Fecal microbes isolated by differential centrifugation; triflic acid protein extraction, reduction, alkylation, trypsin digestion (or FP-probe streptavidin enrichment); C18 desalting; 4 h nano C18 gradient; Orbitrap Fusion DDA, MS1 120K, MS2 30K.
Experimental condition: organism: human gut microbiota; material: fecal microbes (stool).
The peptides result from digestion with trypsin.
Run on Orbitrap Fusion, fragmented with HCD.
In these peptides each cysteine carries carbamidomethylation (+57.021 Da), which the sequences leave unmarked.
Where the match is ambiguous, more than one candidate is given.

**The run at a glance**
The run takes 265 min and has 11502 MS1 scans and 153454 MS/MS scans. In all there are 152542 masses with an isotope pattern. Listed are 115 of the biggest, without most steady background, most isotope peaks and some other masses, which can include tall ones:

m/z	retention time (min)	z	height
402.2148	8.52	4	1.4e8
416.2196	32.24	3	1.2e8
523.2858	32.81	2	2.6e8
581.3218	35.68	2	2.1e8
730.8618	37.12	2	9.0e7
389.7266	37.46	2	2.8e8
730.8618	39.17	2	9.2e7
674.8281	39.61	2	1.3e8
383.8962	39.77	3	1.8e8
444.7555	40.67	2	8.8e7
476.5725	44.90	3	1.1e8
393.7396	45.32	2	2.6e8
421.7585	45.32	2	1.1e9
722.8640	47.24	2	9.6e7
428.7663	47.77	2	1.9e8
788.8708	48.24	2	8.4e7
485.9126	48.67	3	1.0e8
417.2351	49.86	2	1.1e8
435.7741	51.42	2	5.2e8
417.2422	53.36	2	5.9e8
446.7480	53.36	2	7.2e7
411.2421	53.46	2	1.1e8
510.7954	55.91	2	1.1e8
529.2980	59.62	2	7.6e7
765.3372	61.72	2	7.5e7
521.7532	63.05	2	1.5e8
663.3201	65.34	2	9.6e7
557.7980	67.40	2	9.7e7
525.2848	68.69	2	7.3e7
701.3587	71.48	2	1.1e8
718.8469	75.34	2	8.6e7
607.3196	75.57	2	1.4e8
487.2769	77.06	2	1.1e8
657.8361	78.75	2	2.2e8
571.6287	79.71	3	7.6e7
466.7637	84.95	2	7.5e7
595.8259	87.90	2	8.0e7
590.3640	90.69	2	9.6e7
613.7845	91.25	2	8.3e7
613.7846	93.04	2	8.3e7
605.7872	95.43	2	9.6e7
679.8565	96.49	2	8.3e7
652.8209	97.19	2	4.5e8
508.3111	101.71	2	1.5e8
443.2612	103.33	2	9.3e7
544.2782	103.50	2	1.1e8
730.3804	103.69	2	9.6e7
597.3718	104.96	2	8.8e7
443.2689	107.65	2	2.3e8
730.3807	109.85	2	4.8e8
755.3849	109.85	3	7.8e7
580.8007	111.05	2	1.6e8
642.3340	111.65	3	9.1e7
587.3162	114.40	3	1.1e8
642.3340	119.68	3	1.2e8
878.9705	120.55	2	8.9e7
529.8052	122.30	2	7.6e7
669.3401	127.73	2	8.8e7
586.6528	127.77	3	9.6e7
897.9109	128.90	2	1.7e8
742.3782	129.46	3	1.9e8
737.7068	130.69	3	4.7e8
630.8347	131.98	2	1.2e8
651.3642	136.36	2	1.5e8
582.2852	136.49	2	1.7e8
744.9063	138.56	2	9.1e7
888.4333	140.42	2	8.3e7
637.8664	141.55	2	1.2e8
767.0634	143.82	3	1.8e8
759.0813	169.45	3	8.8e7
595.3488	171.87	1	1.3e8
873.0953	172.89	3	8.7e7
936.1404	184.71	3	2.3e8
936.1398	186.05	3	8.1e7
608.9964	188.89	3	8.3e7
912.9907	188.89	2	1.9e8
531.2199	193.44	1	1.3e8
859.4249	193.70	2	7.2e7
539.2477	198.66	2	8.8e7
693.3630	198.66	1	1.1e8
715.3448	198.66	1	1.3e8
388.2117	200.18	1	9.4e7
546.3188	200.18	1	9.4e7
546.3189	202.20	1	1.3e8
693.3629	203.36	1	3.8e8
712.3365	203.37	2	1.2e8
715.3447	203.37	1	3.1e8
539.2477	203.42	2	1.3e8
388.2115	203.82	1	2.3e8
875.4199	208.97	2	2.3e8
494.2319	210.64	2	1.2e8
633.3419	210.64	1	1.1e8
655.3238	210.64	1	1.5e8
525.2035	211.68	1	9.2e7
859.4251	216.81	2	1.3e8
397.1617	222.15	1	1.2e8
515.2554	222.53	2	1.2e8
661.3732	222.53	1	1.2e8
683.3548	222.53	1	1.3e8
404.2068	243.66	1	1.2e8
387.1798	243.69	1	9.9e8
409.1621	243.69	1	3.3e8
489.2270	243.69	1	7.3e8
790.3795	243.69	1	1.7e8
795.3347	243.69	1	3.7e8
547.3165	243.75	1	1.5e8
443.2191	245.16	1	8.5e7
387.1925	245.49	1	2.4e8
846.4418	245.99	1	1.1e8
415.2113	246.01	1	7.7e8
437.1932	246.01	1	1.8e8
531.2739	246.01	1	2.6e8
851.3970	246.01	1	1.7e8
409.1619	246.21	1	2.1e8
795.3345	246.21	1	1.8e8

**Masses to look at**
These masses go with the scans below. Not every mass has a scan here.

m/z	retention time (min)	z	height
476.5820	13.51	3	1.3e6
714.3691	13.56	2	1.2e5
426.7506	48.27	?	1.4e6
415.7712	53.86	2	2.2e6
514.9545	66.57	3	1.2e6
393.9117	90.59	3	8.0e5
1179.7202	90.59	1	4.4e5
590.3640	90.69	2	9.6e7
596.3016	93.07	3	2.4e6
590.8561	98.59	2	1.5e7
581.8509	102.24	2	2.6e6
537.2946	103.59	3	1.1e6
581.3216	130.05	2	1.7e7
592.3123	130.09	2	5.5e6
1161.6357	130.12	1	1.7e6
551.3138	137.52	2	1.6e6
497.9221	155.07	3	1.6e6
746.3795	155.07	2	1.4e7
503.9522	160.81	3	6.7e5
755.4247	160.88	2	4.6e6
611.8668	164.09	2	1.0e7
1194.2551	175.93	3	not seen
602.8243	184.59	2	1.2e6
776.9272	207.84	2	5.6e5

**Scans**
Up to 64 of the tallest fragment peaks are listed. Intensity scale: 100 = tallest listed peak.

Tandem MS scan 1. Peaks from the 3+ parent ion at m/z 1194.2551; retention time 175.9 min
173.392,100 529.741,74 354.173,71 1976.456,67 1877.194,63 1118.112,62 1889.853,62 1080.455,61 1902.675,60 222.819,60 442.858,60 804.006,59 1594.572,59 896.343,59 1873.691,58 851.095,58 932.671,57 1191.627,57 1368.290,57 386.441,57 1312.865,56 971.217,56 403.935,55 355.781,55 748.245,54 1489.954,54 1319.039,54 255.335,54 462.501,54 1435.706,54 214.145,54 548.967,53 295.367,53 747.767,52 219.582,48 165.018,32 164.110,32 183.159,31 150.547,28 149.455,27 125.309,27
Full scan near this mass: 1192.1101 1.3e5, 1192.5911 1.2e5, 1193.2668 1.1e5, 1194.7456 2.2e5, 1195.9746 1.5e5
Annotated peaks: none made
Leading candidate: no reliable match

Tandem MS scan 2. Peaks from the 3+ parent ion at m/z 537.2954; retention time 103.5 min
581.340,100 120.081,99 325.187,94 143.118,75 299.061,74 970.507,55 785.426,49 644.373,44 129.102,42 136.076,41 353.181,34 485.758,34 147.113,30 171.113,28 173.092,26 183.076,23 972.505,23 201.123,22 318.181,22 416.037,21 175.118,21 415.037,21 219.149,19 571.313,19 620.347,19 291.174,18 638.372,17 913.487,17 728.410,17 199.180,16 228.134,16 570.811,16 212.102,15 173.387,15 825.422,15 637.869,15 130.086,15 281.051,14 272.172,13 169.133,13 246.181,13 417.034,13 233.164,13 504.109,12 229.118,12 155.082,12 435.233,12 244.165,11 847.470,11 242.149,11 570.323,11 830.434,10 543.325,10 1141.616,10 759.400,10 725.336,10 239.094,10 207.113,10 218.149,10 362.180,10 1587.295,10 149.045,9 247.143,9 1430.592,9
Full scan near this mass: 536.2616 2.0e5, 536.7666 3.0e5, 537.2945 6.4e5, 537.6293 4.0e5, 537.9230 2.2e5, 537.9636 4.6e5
Annotated peaks: imm F 120.081, y1-H2O 129.102, y1-NH3 130.086, y1 147.113, a2 173.092, b2-H2O 183.076, int. GLG 228.134, int. AGI 242.149, y2 246.181, y5++ 291.174, b4-H2O 353.181, int. PTHV 435.233, y10++ 485.758, y12++ 570.811, y12++ 13C 571.313, y5 581.340, y13++ 620.347, y6 728.410, y7 785.426, y9 913.487, y10 970.507
Leading candidate: EAGIVGLGGAGFPTHVK
Confidence: 99%

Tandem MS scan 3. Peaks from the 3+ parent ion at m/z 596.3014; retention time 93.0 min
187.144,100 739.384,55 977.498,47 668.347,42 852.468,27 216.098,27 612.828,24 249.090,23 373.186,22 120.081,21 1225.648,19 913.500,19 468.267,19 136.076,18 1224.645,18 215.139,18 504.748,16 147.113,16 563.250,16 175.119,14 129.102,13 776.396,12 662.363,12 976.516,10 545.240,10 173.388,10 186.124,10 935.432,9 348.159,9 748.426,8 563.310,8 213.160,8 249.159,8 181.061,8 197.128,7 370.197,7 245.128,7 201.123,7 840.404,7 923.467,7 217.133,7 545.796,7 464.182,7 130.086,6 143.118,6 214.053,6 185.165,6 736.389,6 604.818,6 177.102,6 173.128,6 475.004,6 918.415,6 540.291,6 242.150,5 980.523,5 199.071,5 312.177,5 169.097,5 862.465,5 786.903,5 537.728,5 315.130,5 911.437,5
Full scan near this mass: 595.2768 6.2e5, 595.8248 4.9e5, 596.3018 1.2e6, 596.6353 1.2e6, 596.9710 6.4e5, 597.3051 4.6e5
Annotated peaks: imm F 120.081, y1 175.119, b2-NH3 199.071, b2 216.098, y2 312.177, int. TM[Oxidation]V 348.159, y7++ 370.197, int. PFQ 373.186, b4 464.182, y4 468.267, b5-H2O 545.240, b5 563.250, y11++ 612.828, y12++ 662.363, y6 668.347, y7 739.384, y8 852.468, b8 935.432, y9 980.523, y11 1224.645, y11 13C 1225.648
Leading candidate: SQTM[Oxidation]VPFQIAAEGVHR
Confidence: 99%

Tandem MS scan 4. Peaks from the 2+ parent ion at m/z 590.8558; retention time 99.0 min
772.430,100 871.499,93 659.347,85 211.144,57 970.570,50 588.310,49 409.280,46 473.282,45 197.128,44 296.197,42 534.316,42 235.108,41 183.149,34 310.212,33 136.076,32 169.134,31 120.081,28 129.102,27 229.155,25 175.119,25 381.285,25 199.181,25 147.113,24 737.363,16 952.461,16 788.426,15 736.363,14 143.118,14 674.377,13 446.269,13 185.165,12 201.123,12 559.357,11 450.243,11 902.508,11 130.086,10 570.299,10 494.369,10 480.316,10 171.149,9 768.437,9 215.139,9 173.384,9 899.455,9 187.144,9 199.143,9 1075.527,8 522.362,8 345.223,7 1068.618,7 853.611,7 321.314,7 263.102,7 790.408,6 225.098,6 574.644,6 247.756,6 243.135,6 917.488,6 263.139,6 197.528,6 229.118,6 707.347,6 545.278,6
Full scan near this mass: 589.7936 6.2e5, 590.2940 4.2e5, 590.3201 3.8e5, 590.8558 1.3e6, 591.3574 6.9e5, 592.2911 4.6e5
Annotated peaks: int. PV-CO 169.134, int. VV-CO 171.149, y1 175.119, a2 183.149, int. PV 197.128, int. VV 199.143, b2 211.144, int. PVV 296.197, b3 310.212, a4 381.285, b4 409.280, y4 473.282, int. PVVLA 480.316, a5 494.369, b5 522.362, y10++ 534.316, y5 588.310, y6 659.347, y7 772.430, y8 871.499, y9 970.570
Leading candidate: LPVVLAN[Deamidated]GQIR
Confidence: 99%

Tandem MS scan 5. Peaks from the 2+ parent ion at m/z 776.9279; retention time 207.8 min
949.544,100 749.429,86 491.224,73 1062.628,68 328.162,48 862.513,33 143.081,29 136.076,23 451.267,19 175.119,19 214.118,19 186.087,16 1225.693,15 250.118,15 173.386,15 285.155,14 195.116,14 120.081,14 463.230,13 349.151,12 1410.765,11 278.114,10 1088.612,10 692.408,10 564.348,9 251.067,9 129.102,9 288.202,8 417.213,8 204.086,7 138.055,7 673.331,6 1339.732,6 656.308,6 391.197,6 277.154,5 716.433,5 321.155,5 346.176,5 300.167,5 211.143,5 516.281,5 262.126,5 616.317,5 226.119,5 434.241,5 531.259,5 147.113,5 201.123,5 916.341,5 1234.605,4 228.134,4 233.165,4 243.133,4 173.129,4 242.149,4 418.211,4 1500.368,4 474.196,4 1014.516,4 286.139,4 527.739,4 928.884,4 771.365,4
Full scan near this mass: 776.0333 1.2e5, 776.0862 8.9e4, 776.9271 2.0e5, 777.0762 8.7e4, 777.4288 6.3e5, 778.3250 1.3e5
Annotated peaks: imm Y 136.076, b1 143.081, int. LS-CO 173.129, y1 175.119, int. AN 186.087, int. LS 201.123, b2 214.118, int. QI 242.149, int. NY-CO 250.118, int. YL 277.154, int. NY 278.114, y2 288.202, a3 300.167, b3 328.162, int. ANY 349.151, int. NYL 391.197, y3-NH3 434.241, y3 451.267, a4 463.230, b4-NH3 474.196, b4 491.224, y4 564.348, b6-H2O 673.331, y5 692.408, y6 749.429, y7 862.513, y8 949.544, y9 1062.628, y10 1225.693, y11 1339.732, y12 1410.765
Leading candidate: [Carbamyl]-VANYLSIGQIYLR
Confidence: 90%

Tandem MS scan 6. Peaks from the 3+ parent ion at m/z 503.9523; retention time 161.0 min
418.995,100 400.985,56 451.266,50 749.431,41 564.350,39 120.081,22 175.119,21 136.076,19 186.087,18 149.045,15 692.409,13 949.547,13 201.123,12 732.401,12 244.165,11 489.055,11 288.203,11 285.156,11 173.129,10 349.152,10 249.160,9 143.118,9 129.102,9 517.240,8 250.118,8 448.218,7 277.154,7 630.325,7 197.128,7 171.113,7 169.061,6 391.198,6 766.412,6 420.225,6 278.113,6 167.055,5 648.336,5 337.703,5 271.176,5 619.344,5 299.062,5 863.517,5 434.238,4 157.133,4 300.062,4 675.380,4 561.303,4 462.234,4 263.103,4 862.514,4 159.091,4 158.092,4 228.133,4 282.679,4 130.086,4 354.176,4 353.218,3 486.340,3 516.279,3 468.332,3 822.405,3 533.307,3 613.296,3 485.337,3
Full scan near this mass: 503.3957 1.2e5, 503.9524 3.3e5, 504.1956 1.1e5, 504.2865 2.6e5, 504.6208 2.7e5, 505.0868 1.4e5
Compared with scan 5, the neutral mass is about 43.01 Da lighter. Recurring here: that scan's y1, y2, y3, y4, y5, y6, y7 and y8. Moved by the same mass: that scan's b2 to 171.113, b3 to 285.156, b4 to 448.218.
Annotated peaks: imm Y 136.076, a2 143.118, y1-NH3 158.092, b2 171.113, int. LS-CO 173.129, y1 175.119, int. AN 186.087, int. LS 201.123, int. YL-CO 249.160, int. NY-CO 250.118, y2-NH3 271.176, int. YL 277.154, int. NY 278.113, y4++ 282.679, b3 285.156, y2 288.203, int. ANY 349.152, int. NYL 391.198, a4 420.225, y3-NH3 434.238, b4 448.218, y3 451.266, int. ANYL 462.234, a5 533.307, b5 561.303, y4 564.350, b6-H2O 630.325, b6 648.336, y5-NH3 675.380, y5 692.409, y6-NH3 732.401, y6 749.431, y7 862.514, y8 949.547
Leading candidate: VANYLSIGQIYLR
Confidence: 99%

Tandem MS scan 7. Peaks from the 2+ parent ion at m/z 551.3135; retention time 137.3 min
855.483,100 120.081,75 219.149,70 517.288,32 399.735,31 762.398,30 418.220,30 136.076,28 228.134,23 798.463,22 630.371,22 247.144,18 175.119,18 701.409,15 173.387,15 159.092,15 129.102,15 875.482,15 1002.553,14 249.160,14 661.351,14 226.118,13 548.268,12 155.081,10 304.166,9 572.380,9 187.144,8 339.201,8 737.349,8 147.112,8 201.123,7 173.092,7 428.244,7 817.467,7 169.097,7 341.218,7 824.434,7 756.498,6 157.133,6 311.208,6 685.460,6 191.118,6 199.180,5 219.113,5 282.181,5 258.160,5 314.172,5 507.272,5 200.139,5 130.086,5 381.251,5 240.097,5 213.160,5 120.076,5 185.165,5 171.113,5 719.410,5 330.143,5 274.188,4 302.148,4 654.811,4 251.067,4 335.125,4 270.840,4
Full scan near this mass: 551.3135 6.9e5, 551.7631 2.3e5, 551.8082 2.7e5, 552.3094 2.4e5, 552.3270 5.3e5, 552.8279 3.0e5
Annotated peaks: imm F 120.081, int. GP 155.081, imm W 159.092, int. PA 169.097, y1 175.119, int. LV-CO 185.165, int. LV 213.160, a2 219.149, int. GPA 226.118, b2 247.144, int. PAL 282.181, int. FGP 302.148, b3 304.166, int. GPAL 339.201, int. ALVG 341.218, int. PALV 381.251, y7++ 399.735, y3 418.220, y8++ 428.244, y4 517.288, y5 630.371, y6 701.409, y7 798.463, y8 855.483, y9 1002.553
Leading candidate: VFGPALVGWR
Confidence: 99%

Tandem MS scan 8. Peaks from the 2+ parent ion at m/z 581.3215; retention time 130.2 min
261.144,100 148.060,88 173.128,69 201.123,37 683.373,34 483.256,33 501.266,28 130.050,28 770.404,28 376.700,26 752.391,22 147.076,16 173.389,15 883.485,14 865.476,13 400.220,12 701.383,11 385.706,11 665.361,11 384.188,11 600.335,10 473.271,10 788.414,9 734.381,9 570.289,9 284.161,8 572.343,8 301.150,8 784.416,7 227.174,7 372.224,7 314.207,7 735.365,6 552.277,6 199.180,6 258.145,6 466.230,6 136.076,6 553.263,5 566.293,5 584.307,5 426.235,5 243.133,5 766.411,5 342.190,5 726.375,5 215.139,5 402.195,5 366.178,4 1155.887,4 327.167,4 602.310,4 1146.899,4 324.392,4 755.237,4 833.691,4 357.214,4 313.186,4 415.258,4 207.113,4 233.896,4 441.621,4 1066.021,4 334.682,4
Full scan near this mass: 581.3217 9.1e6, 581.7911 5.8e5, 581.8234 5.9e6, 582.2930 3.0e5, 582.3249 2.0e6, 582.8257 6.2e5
Annotated peaks: y1-H2O 130.050, y1 148.060, a2 173.128, int. II-CO 199.180, b2 201.123, int. II 227.174, y2-H2O 243.133, b3 258.145, y2 261.144, int. VGSG 301.150, int. SII 314.207, b4-H2O 327.167, int. GVVT 357.214, b5-H2O 384.188, b5 402.195, int. TSII 415.258, a6 473.271, b6-H2O 483.256, b6 501.266, a7 572.343, b7 600.335, b8-H2O 683.373, b8 701.383, b9-H2O 770.404, b9 788.414, b10-H2O 883.485
Leading candidate: TVGSGVVTSIIE
Confidence: 99%

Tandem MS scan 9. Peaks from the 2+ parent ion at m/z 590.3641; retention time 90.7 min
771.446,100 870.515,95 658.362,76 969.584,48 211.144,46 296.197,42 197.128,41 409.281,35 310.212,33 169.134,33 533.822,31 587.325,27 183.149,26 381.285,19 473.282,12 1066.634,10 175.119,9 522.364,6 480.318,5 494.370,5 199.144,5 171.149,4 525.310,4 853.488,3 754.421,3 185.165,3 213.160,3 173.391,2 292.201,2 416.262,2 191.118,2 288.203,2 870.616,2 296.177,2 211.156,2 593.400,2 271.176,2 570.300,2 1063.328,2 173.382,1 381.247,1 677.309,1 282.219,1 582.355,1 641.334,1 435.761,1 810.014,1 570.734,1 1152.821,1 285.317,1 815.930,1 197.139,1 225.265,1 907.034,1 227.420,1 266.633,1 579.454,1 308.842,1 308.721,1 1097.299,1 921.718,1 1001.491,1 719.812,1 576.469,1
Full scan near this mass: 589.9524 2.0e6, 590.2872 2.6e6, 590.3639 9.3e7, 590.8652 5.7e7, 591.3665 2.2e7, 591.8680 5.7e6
Against scan 4, this peptide measures about 0.98 Da lighter. The peaks in common include scan 4's b2, b3, b4, b5, y1 and y4. Moved by the same mass: scan 4's y5 to 587.325, y6 to 658.362, y7 to 771.446, y8 to 870.515, y9 to 969.584.
Annotated peaks: int. PV-CO 169.134, int. VV-CO 171.149, y1 175.119, a2 183.149, int. VL-CO 185.165, int. PV 197.128, int. VV 199.144, b2 211.144, int. VL 213.160, y2-NH3 271.176, a3 282.219, y2 288.203, b3-H2O 292.201, int. PVV 296.197, b3 310.212, a4 381.285, b4 409.281, y3 416.262, y8++ 435.761, y4 473.282, int. PVVLA 480.318, a5 494.370, b5 522.364, y10-NH3++ 525.310, y10++ 533.822, y5-NH3 570.300, y5 587.325, b6 593.400, y6-NH3 641.334, y6 658.362, y7-NH3 754.421, y7 771.446, y8-NH3 853.488, y8 870.515, y9 969.584, y10 1066.634
Leading candidate: LPVVLANGQIR
Confidence: 99%

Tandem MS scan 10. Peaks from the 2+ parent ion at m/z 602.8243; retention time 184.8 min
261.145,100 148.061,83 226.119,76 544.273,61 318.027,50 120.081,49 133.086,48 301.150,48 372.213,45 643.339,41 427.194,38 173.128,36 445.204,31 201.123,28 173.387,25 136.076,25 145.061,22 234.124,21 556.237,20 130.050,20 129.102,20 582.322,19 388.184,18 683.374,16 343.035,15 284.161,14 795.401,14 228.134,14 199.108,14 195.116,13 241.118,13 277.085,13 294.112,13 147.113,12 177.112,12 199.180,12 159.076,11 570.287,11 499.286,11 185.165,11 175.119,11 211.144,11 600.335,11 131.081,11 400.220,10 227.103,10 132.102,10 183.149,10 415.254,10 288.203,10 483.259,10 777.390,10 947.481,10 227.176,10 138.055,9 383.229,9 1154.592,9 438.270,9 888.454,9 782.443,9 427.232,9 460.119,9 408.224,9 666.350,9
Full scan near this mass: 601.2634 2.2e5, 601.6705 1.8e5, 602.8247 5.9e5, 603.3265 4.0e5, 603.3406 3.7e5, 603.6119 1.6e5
Against scan 8, this peptide measures about 43.01 Da heavier. Shared peaks include that scan's y1 and y2. Shifted by that mass: scan 8's b3 to 301.150, b5 to 445.204, b6 to 544.273, b7 to 643.339.
Annotated peaks: y1-H2O 130.050, b1 145.061, y1 148.061, b2-H2O 226.119, y2 261.145, b3 301.150, b4 388.184, int. TSII 415.254, b5-H2O 427.194, b5 445.204, b6 544.273, b7 643.339
Leading candidate: [Carbamyl]-TVGSGVVTSIIE
Confidence: 90%

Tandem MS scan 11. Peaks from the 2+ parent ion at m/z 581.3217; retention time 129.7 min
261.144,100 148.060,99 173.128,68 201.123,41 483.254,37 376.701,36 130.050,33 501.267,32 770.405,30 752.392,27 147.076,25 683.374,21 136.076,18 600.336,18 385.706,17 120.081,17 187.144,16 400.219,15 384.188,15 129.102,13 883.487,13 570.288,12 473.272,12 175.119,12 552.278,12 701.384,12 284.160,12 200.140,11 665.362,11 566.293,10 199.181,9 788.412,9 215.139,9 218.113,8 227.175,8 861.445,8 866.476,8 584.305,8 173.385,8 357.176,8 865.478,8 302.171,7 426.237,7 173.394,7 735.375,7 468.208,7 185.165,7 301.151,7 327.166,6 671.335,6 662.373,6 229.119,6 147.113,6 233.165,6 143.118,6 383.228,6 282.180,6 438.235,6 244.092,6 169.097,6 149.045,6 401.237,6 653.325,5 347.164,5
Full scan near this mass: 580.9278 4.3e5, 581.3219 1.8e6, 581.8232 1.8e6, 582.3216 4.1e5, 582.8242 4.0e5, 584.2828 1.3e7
Same precursor as scan 8 and at about the same time. Recurring here: that scan's b2, b6, b7, b8, b9, y1 and y2.
Annotated peaks: y1-H2O 130.050, y1 148.060, a2 173.128, int. II-CO 199.181, b2 201.123, int. II 227.175, y2 261.144, int. TSI-H2O 284.160, int. VGSG 301.151, int. TSI 302.171, b4-H2O 327.166, b5-H2O 384.188, int. VTSI 401.237, a6 473.272, b6-H2O 483.254, b6 501.267, b7 600.336, b8-H2O 683.374, b8 701.384, b9-H2O 770.405, b9 788.412, b10-H2O 883.487
Leading candidate: TVGSGVVTSIIE
Confidence: 99%

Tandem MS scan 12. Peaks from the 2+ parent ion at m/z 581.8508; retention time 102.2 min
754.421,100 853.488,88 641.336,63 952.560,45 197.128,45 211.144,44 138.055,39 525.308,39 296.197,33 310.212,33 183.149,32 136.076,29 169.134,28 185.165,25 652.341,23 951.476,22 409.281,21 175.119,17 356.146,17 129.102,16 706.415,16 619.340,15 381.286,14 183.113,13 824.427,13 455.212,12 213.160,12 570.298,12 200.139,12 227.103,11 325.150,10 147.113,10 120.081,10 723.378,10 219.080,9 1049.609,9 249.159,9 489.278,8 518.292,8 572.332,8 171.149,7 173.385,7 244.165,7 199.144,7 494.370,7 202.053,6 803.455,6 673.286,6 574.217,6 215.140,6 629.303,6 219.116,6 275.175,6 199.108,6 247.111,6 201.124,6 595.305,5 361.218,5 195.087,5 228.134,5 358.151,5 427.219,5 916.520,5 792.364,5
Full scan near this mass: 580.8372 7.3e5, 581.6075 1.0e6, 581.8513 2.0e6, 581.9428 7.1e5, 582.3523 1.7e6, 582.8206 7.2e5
Against scan 9, the neutral mass is about 17.03 Da lighter. The peaks in common include scan 9's b2, b3, b4 and y1. Shifted by that mass: scan 9's y5 to 570.298, y6 to 641.336, y7 to 754.421, y8 to 853.488, y9 to 952.560.
Annotated peaks: int. PV-CO 169.134, int. VV-CO 171.149, y1 175.119, a2 183.149, int. VL-CO 185.165, int. PV 197.128, int. VV 199.144, b2 211.144, int. VL 213.160, int. PVV 296.197, b3 310.212, a4 381.286, b4 409.281, y10++ 525.308, y5 570.298, y6 641.336, y7 754.421, y8 853.488, y9 952.560, y10 1049.609
Leading candidate: LPVVLAN[Ammonia-loss]GQIR
Confidence: 50%
Lower-ranked matches: LPVVLANGQ[Ammonia-loss]IR 20%
The doubt is over which residue is modified.

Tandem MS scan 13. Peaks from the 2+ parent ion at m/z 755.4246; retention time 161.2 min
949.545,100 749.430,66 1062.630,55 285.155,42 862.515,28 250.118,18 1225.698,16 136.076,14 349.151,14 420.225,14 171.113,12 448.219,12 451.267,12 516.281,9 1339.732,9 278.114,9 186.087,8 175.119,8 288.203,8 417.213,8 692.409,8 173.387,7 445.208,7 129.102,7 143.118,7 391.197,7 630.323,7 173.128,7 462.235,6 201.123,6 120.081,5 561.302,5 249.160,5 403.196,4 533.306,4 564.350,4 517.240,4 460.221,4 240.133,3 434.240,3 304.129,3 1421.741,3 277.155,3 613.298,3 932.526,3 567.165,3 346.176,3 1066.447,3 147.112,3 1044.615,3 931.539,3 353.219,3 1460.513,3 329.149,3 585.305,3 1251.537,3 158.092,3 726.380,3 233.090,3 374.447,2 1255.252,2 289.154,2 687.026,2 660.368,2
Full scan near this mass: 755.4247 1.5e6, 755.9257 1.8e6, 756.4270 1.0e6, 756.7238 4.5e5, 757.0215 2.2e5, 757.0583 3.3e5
The same neutral mass as scan 6, at another charge and at about the same time. Shared peaks include that scan's y1, y2, y3, y4, y5, y6, y7 and y8.
Annotated peaks: imm Y 136.076, a2 143.118, y1-NH3 158.092, b2 171.113, int. LS-CO 173.128, y1 175.119, int. AN 186.087, int. LS 201.123, int. YL-CO 249.160, int. NY-CO 250.118, int. YL 277.155, int. NY 278.114, b3 285.155, y2 288.203, int. ANY 349.151, int. NYL 391.197, a4 420.225, y3-NH3 434.240, b4 448.219, y3 451.267, int. ANYL 462.235, a5 533.306, b5 561.302, y4 564.350, b6-H2O 630.323, y5 692.409, y6 749.430, y7 862.515, y8-H2O 931.539, y8-NH3 932.526, y8 949.545, y9-H2O 1044.615, y9 1062.630, y10 1225.698, y11 1339.732
Leading candidate: VANYLSIGQIYLR
Confidence: 99%

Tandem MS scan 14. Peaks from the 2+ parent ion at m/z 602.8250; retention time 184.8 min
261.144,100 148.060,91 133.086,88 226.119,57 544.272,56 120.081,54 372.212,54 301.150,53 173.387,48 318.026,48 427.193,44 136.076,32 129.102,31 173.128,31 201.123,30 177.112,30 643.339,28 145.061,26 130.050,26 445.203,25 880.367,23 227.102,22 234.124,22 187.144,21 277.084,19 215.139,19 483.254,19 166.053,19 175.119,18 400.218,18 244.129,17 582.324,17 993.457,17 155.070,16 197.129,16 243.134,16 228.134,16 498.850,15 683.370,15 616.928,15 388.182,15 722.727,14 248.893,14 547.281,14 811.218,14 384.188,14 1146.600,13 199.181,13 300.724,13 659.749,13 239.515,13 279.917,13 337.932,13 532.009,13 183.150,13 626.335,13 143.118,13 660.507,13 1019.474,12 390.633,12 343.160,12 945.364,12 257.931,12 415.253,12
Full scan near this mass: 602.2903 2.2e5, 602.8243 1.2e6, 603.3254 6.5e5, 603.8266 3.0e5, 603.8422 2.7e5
Same precursor as scan 10 and at about the same time. The peaks in common include scan 10's b1, b3, b4, b5, b6, b7, y1 and y2.
Annotated peaks: y1-H2O 130.050, b1 145.061, y1 148.060, b2-H2O 226.119, y2-H2O 243.134, b2 244.129, y2 261.144, b3 301.150, b4 388.182, int. TSII 415.253, b5-H2O 427.193, b5 445.203, b6 544.272, b7 643.339
Leading candidate: [Carbamyl]-TVGSGVVTSIIE
Confidence: 90%

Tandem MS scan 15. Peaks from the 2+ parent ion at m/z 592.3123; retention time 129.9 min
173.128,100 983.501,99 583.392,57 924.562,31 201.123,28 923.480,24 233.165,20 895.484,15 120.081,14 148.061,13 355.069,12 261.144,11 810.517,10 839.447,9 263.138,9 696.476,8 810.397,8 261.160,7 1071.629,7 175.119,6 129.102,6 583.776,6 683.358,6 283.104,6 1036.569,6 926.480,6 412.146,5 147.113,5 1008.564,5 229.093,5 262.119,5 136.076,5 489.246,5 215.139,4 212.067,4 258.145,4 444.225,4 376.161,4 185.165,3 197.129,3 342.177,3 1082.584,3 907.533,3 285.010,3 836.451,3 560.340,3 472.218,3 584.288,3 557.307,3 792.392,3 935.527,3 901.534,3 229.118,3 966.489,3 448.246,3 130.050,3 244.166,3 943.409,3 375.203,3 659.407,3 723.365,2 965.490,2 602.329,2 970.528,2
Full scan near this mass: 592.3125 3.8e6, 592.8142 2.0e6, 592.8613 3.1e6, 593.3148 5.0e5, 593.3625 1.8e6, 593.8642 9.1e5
Annotated peaks: none made
Leading candidate: no peptide assigned

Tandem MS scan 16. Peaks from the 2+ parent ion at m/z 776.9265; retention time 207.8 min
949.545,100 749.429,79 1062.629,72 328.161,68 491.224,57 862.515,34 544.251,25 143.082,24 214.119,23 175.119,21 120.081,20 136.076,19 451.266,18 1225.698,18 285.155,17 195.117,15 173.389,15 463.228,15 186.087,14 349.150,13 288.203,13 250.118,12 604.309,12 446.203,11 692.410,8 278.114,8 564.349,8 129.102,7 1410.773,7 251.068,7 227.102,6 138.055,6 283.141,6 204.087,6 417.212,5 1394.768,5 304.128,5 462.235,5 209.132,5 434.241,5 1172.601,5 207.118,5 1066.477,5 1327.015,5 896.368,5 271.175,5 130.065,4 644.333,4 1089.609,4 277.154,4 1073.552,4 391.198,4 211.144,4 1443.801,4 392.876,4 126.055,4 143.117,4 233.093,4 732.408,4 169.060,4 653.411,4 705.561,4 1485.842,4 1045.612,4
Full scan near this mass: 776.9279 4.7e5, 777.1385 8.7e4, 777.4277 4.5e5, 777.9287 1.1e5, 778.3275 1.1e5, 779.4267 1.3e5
The same precursor as scan 5 and at about the same time. The peaks in common include that scan's y4, y5, y6, y7, y8, y9, y10 and y12.
Annotated peaks: imm Y 136.076, b1 143.082, y1 175.119, int. AN 186.087, b2 214.119, int. NY-CO 250.118, y2-NH3 271.175, int. YL 277.154, int. NY 278.114, y2 288.203, b3 328.161, int. ANY 349.150, int. NYL 391.198, y3-NH3 434.241, y3 451.266, int. ANYL 462.235, a4 463.228, b4 491.224, y4 564.349, b5 604.309, y5 692.410, y6-NH3 732.408, y6 749.429, y7 862.515, y8 949.545, y9-NH3 1045.612, y9 1062.629, y10 1225.698, y12 1410.773
Leading candidate: [Carbamyl]-VANYLSIGQIYLR
Confidence: 90%

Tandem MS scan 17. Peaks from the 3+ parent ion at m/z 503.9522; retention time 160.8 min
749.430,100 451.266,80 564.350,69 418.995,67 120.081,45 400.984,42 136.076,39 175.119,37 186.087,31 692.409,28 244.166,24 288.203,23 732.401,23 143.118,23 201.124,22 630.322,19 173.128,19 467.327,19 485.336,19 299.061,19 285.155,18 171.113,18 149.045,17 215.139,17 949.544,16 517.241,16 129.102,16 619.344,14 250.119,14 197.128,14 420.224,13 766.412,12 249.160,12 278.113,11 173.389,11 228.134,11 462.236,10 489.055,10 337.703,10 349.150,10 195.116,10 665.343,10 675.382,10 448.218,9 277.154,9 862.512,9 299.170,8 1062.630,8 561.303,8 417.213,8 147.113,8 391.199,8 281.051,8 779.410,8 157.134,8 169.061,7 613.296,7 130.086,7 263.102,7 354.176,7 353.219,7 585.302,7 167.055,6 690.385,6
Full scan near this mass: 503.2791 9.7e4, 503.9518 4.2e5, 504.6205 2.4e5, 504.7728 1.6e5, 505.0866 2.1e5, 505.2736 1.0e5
The same neutral mass as scan 13, in a different charge state and at about the same time. The peaks in common include that scan's y2, y3, y4, y5, y6, y7, y8 and y9.
Annotated peaks: imm Y 136.076, a2 143.118, b2 171.113, int. LS-CO 173.128, y1 175.119, int. AN 186.087, int. LS 201.124, int. YL-CO 249.160, int. NY-CO 250.119, int. YL 277.154, int. NY 278.113, b3 285.155, y2 288.203, int. IGQ 299.170, int. ANY 349.150, int. NYL 391.199, a4 420.224, b4 448.218, y3 451.266, int. ANYL 462.236, b5 561.303, y4 564.350, b6-H2O 630.322, y5-NH3 675.382, y5 692.409, y6-NH3 732.401, y6 749.430, y7 862.512, y8 949.544, y9 1062.630
Leading candidate: VANYLSIGQIYLR
Confidence: 99%

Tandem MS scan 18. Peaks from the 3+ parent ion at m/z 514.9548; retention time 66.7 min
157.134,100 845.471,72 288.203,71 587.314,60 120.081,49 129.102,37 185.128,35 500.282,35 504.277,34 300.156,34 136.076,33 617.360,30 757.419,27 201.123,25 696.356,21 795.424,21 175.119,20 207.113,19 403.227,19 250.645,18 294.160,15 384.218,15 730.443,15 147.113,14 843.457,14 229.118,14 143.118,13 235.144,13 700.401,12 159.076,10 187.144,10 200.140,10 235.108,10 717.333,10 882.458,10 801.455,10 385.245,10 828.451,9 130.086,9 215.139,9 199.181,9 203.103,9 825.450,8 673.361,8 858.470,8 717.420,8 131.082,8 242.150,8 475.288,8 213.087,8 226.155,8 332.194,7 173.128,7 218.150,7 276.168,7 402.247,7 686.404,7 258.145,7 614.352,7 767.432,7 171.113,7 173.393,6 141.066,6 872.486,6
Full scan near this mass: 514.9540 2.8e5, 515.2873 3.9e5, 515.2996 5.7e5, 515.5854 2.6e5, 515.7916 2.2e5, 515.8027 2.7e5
Annotated peaks: y1 175.119, b2 200.140, y4++ 250.645, int. GIS 258.145, y2 288.203, y5++ 294.160, y3 403.227, y4 500.282, y5 587.314, b6 614.352, y6 700.401, y7 757.419, b9-H2O 825.450, b9 843.457, y8 858.470
Leading candidate: AKETLAATGISPDIR
Confidence: 99%

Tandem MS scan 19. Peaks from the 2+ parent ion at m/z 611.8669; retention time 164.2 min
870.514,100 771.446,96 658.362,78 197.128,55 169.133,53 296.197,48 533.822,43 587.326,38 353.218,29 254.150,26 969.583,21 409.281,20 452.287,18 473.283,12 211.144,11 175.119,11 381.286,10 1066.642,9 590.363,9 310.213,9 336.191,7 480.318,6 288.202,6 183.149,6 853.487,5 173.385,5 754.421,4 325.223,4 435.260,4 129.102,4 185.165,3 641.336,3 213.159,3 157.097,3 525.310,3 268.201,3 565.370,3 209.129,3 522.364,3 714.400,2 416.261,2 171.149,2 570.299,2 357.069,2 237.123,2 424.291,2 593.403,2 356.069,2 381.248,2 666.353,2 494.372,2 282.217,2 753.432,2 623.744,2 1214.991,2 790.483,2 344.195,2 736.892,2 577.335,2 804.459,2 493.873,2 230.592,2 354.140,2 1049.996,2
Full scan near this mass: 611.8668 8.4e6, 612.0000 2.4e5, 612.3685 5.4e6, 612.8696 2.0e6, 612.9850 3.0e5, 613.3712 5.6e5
Against scan 9, this peptide measures about 43.01 Da heavier. Shared peaks include that scan's y4, y5, y6, y7, y8, y9, y10 and y10++. Moved by the same mass: scan 9's b2 to 254.150, b3 to 353.218, b4 to 452.287, b5 to 565.370.
Annotated peaks: a1 129.102, b1 157.097, int. PV-CO 169.133, y1 175.119, int. VL-CO 185.165, int. PV 197.128, int. VL 213.159, b2 254.150, y2 288.202, int. PVV 296.197, a3 325.223, b3 353.218, int. PVVL 409.281, y3 416.261, a4 424.291, b4 452.287, y4 473.283, int. PVVLA 480.318, y10-NH3++ 525.310, y10++ 533.822, b5 565.370, y5-NH3 570.299, y5 587.326, y6-NH3 641.336, y6 658.362, y7-NH3 754.421, y7 771.446, y8-NH3 853.487, y8 870.514, y9 969.583, y10 1066.642
Leading candidate: [Carbamyl]-LPVVLANGQIR
Confidence: 80%

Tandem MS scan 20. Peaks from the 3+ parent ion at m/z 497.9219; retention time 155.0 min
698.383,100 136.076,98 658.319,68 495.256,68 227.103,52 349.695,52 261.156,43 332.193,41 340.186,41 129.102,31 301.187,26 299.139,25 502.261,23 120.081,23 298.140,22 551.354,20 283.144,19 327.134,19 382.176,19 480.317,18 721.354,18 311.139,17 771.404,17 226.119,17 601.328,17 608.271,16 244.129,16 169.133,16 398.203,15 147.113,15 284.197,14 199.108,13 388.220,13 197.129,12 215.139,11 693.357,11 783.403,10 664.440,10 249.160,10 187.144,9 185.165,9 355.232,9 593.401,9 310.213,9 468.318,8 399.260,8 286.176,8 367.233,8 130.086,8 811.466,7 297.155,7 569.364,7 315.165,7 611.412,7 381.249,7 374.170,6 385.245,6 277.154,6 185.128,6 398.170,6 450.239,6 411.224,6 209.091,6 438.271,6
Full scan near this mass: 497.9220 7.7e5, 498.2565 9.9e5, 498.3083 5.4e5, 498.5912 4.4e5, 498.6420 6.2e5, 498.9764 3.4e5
Annotated peaks: imm F 120.081, y1-H2O 129.102, y1-NH3 130.086, imm Y 136.076, y1 147.113, y2-NH3 244.129, y2 261.156, a2 283.144, int. APE 298.140, b2 311.139, y3-NH3 315.165, y3 332.193, int. PEL 340.186, b3 382.176, int. YYA 398.170, int. APEL 411.224, y4 495.256, b5 608.271, y5 658.319, a6 693.357, b6 721.354, y6 771.404
Leading candidate: FYAPELLYYANK
Confidence: 99%

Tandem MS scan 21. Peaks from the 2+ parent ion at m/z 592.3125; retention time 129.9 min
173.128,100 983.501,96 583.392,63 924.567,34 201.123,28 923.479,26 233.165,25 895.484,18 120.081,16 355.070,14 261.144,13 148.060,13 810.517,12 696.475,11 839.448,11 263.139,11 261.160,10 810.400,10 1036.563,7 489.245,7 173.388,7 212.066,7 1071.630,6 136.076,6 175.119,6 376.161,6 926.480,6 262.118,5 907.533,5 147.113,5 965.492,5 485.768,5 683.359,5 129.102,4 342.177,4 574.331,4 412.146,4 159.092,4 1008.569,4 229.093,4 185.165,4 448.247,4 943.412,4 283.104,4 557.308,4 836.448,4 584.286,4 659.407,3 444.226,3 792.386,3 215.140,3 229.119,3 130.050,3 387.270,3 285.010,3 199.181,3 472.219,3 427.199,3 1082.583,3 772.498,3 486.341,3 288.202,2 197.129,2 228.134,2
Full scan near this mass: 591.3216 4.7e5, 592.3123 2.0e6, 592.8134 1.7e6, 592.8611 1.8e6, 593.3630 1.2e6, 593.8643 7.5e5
Annotated peaks: none made
Leading candidate: none found

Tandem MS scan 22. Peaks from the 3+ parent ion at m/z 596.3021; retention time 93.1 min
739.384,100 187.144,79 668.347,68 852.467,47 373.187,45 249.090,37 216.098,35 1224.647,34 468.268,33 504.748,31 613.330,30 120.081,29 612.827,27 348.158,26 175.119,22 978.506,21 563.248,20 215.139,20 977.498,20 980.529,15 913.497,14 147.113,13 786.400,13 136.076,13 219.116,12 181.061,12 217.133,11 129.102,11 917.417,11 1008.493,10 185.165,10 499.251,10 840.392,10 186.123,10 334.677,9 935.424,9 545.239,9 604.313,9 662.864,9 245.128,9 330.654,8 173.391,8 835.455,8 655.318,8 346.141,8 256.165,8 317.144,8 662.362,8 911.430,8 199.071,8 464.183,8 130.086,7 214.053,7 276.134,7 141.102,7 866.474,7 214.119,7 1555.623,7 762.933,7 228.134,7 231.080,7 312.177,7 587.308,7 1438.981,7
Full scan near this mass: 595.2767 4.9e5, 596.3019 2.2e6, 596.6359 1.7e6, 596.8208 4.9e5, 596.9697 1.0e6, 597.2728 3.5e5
The same precursor as scan 3 and at about the same time. The peaks in common include scan 3's y4, y6, y7, y8, y9, y11, y11++ and y12++.
Annotated peaks: imm F 120.081, y1 175.119, b2-NH3 199.071, b2 216.098, int. PF-CO 217.133, int. TM[Oxidation]-H2O 231.080, int. PF 245.128, int. TM[Oxidation] 249.090, int. IAA 256.165, int. FQ 276.134, y2 312.177, b3 317.144, y6++ 334.677, int. TM[Oxidation]V 348.158, int. PFQ 373.187, b4 464.183, y4 468.268, b5-CH4SO 499.251, b5-H2O 545.239, b5 563.248, y11-NH3++ 604.313, y11++ 612.827, y11++ 13C 613.330, y12++ 662.362, y12++ 13C 662.864, y6 668.347, y7 739.384, y14++ 786.400, y8 852.467, b8-H2O 917.417, b8 935.424, y9 980.529, y11 1224.647
Leading candidate: SQTM[Oxidation]VPFQIAAEGVHR
Confidence: 99%

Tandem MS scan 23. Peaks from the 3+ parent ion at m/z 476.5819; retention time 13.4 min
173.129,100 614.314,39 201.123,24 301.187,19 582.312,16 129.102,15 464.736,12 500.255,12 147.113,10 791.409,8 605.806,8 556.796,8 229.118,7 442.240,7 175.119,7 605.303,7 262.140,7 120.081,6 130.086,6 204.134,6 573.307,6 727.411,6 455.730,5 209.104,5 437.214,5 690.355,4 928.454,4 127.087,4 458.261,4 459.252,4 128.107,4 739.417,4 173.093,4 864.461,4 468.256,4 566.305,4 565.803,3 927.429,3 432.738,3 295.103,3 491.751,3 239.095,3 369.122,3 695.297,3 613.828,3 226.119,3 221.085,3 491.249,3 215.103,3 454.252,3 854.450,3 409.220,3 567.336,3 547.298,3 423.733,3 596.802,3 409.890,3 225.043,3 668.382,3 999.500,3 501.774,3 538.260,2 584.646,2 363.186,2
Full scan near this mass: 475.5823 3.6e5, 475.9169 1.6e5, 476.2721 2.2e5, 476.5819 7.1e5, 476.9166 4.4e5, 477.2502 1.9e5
Annotated peaks: y1-H2O 129.102, y1-NH3 130.086, y1 147.113, a2 173.129, b2 201.123, y2 204.134, int. AH 209.104, int. ID 229.118, y3 301.187, y8-CH4SO++ 432.738, int. DIAH 437.214, y8-H2O++ 455.730, y8++ 464.736, y9-CH4SO++ 468.256, y9-H2O++ 491.249, y9-H2O++ 13C 491.751, y9++ 500.255, y10++ 556.796, y11-CH4SO++ 582.312, y11-H2O++ 605.303, y11-H2O++ 13C 605.806, y11++ 614.314, y6 690.355, y7-CH4SO 727.411, y7 791.409, y9 999.500
Leading candidate: SIDIAHTNM[Oxidation]KPGK
Confidence: 99%

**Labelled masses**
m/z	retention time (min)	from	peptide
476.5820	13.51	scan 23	SIDIAHTNM[Oxidation]KPGK
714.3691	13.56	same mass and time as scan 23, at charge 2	SIDIAHTNM[Oxidation]KPGK
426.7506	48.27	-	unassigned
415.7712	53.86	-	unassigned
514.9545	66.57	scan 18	AKETLAATGISPDIR
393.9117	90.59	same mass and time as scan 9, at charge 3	LPVVLANGQIR
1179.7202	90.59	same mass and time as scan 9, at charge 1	LPVVLANGQIR
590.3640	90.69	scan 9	LPVVLANGQIR
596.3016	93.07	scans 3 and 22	SQTM[Oxidation]VPFQIAAEGVHR
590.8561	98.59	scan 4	LPVVLAN[Deamidated]GQIR
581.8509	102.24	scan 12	LPVVLAN[Ammonia-loss]GQIR (uncertain)
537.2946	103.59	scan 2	EAGIVGLGGAGFPTHVK
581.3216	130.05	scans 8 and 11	TVGSGVVTSIIE
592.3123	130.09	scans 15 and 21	unassigned
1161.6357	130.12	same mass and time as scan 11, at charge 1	TVGSGVVTSIIE
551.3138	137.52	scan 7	VFGPALVGWR
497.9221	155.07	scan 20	FYAPELLYYANK
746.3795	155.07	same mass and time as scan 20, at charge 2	FYAPELLYYANK
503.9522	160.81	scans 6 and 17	VANYLSIGQIYLR
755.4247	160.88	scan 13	VANYLSIGQIYLR
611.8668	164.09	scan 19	[Carbamyl]-LPVVLANGQIR (uncertain)
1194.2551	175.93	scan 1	unassigned
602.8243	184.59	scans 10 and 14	[Carbamyl]-TVGSGVVTSIIE
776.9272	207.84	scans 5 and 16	[Carbamyl]-VANYLSIGQIYLR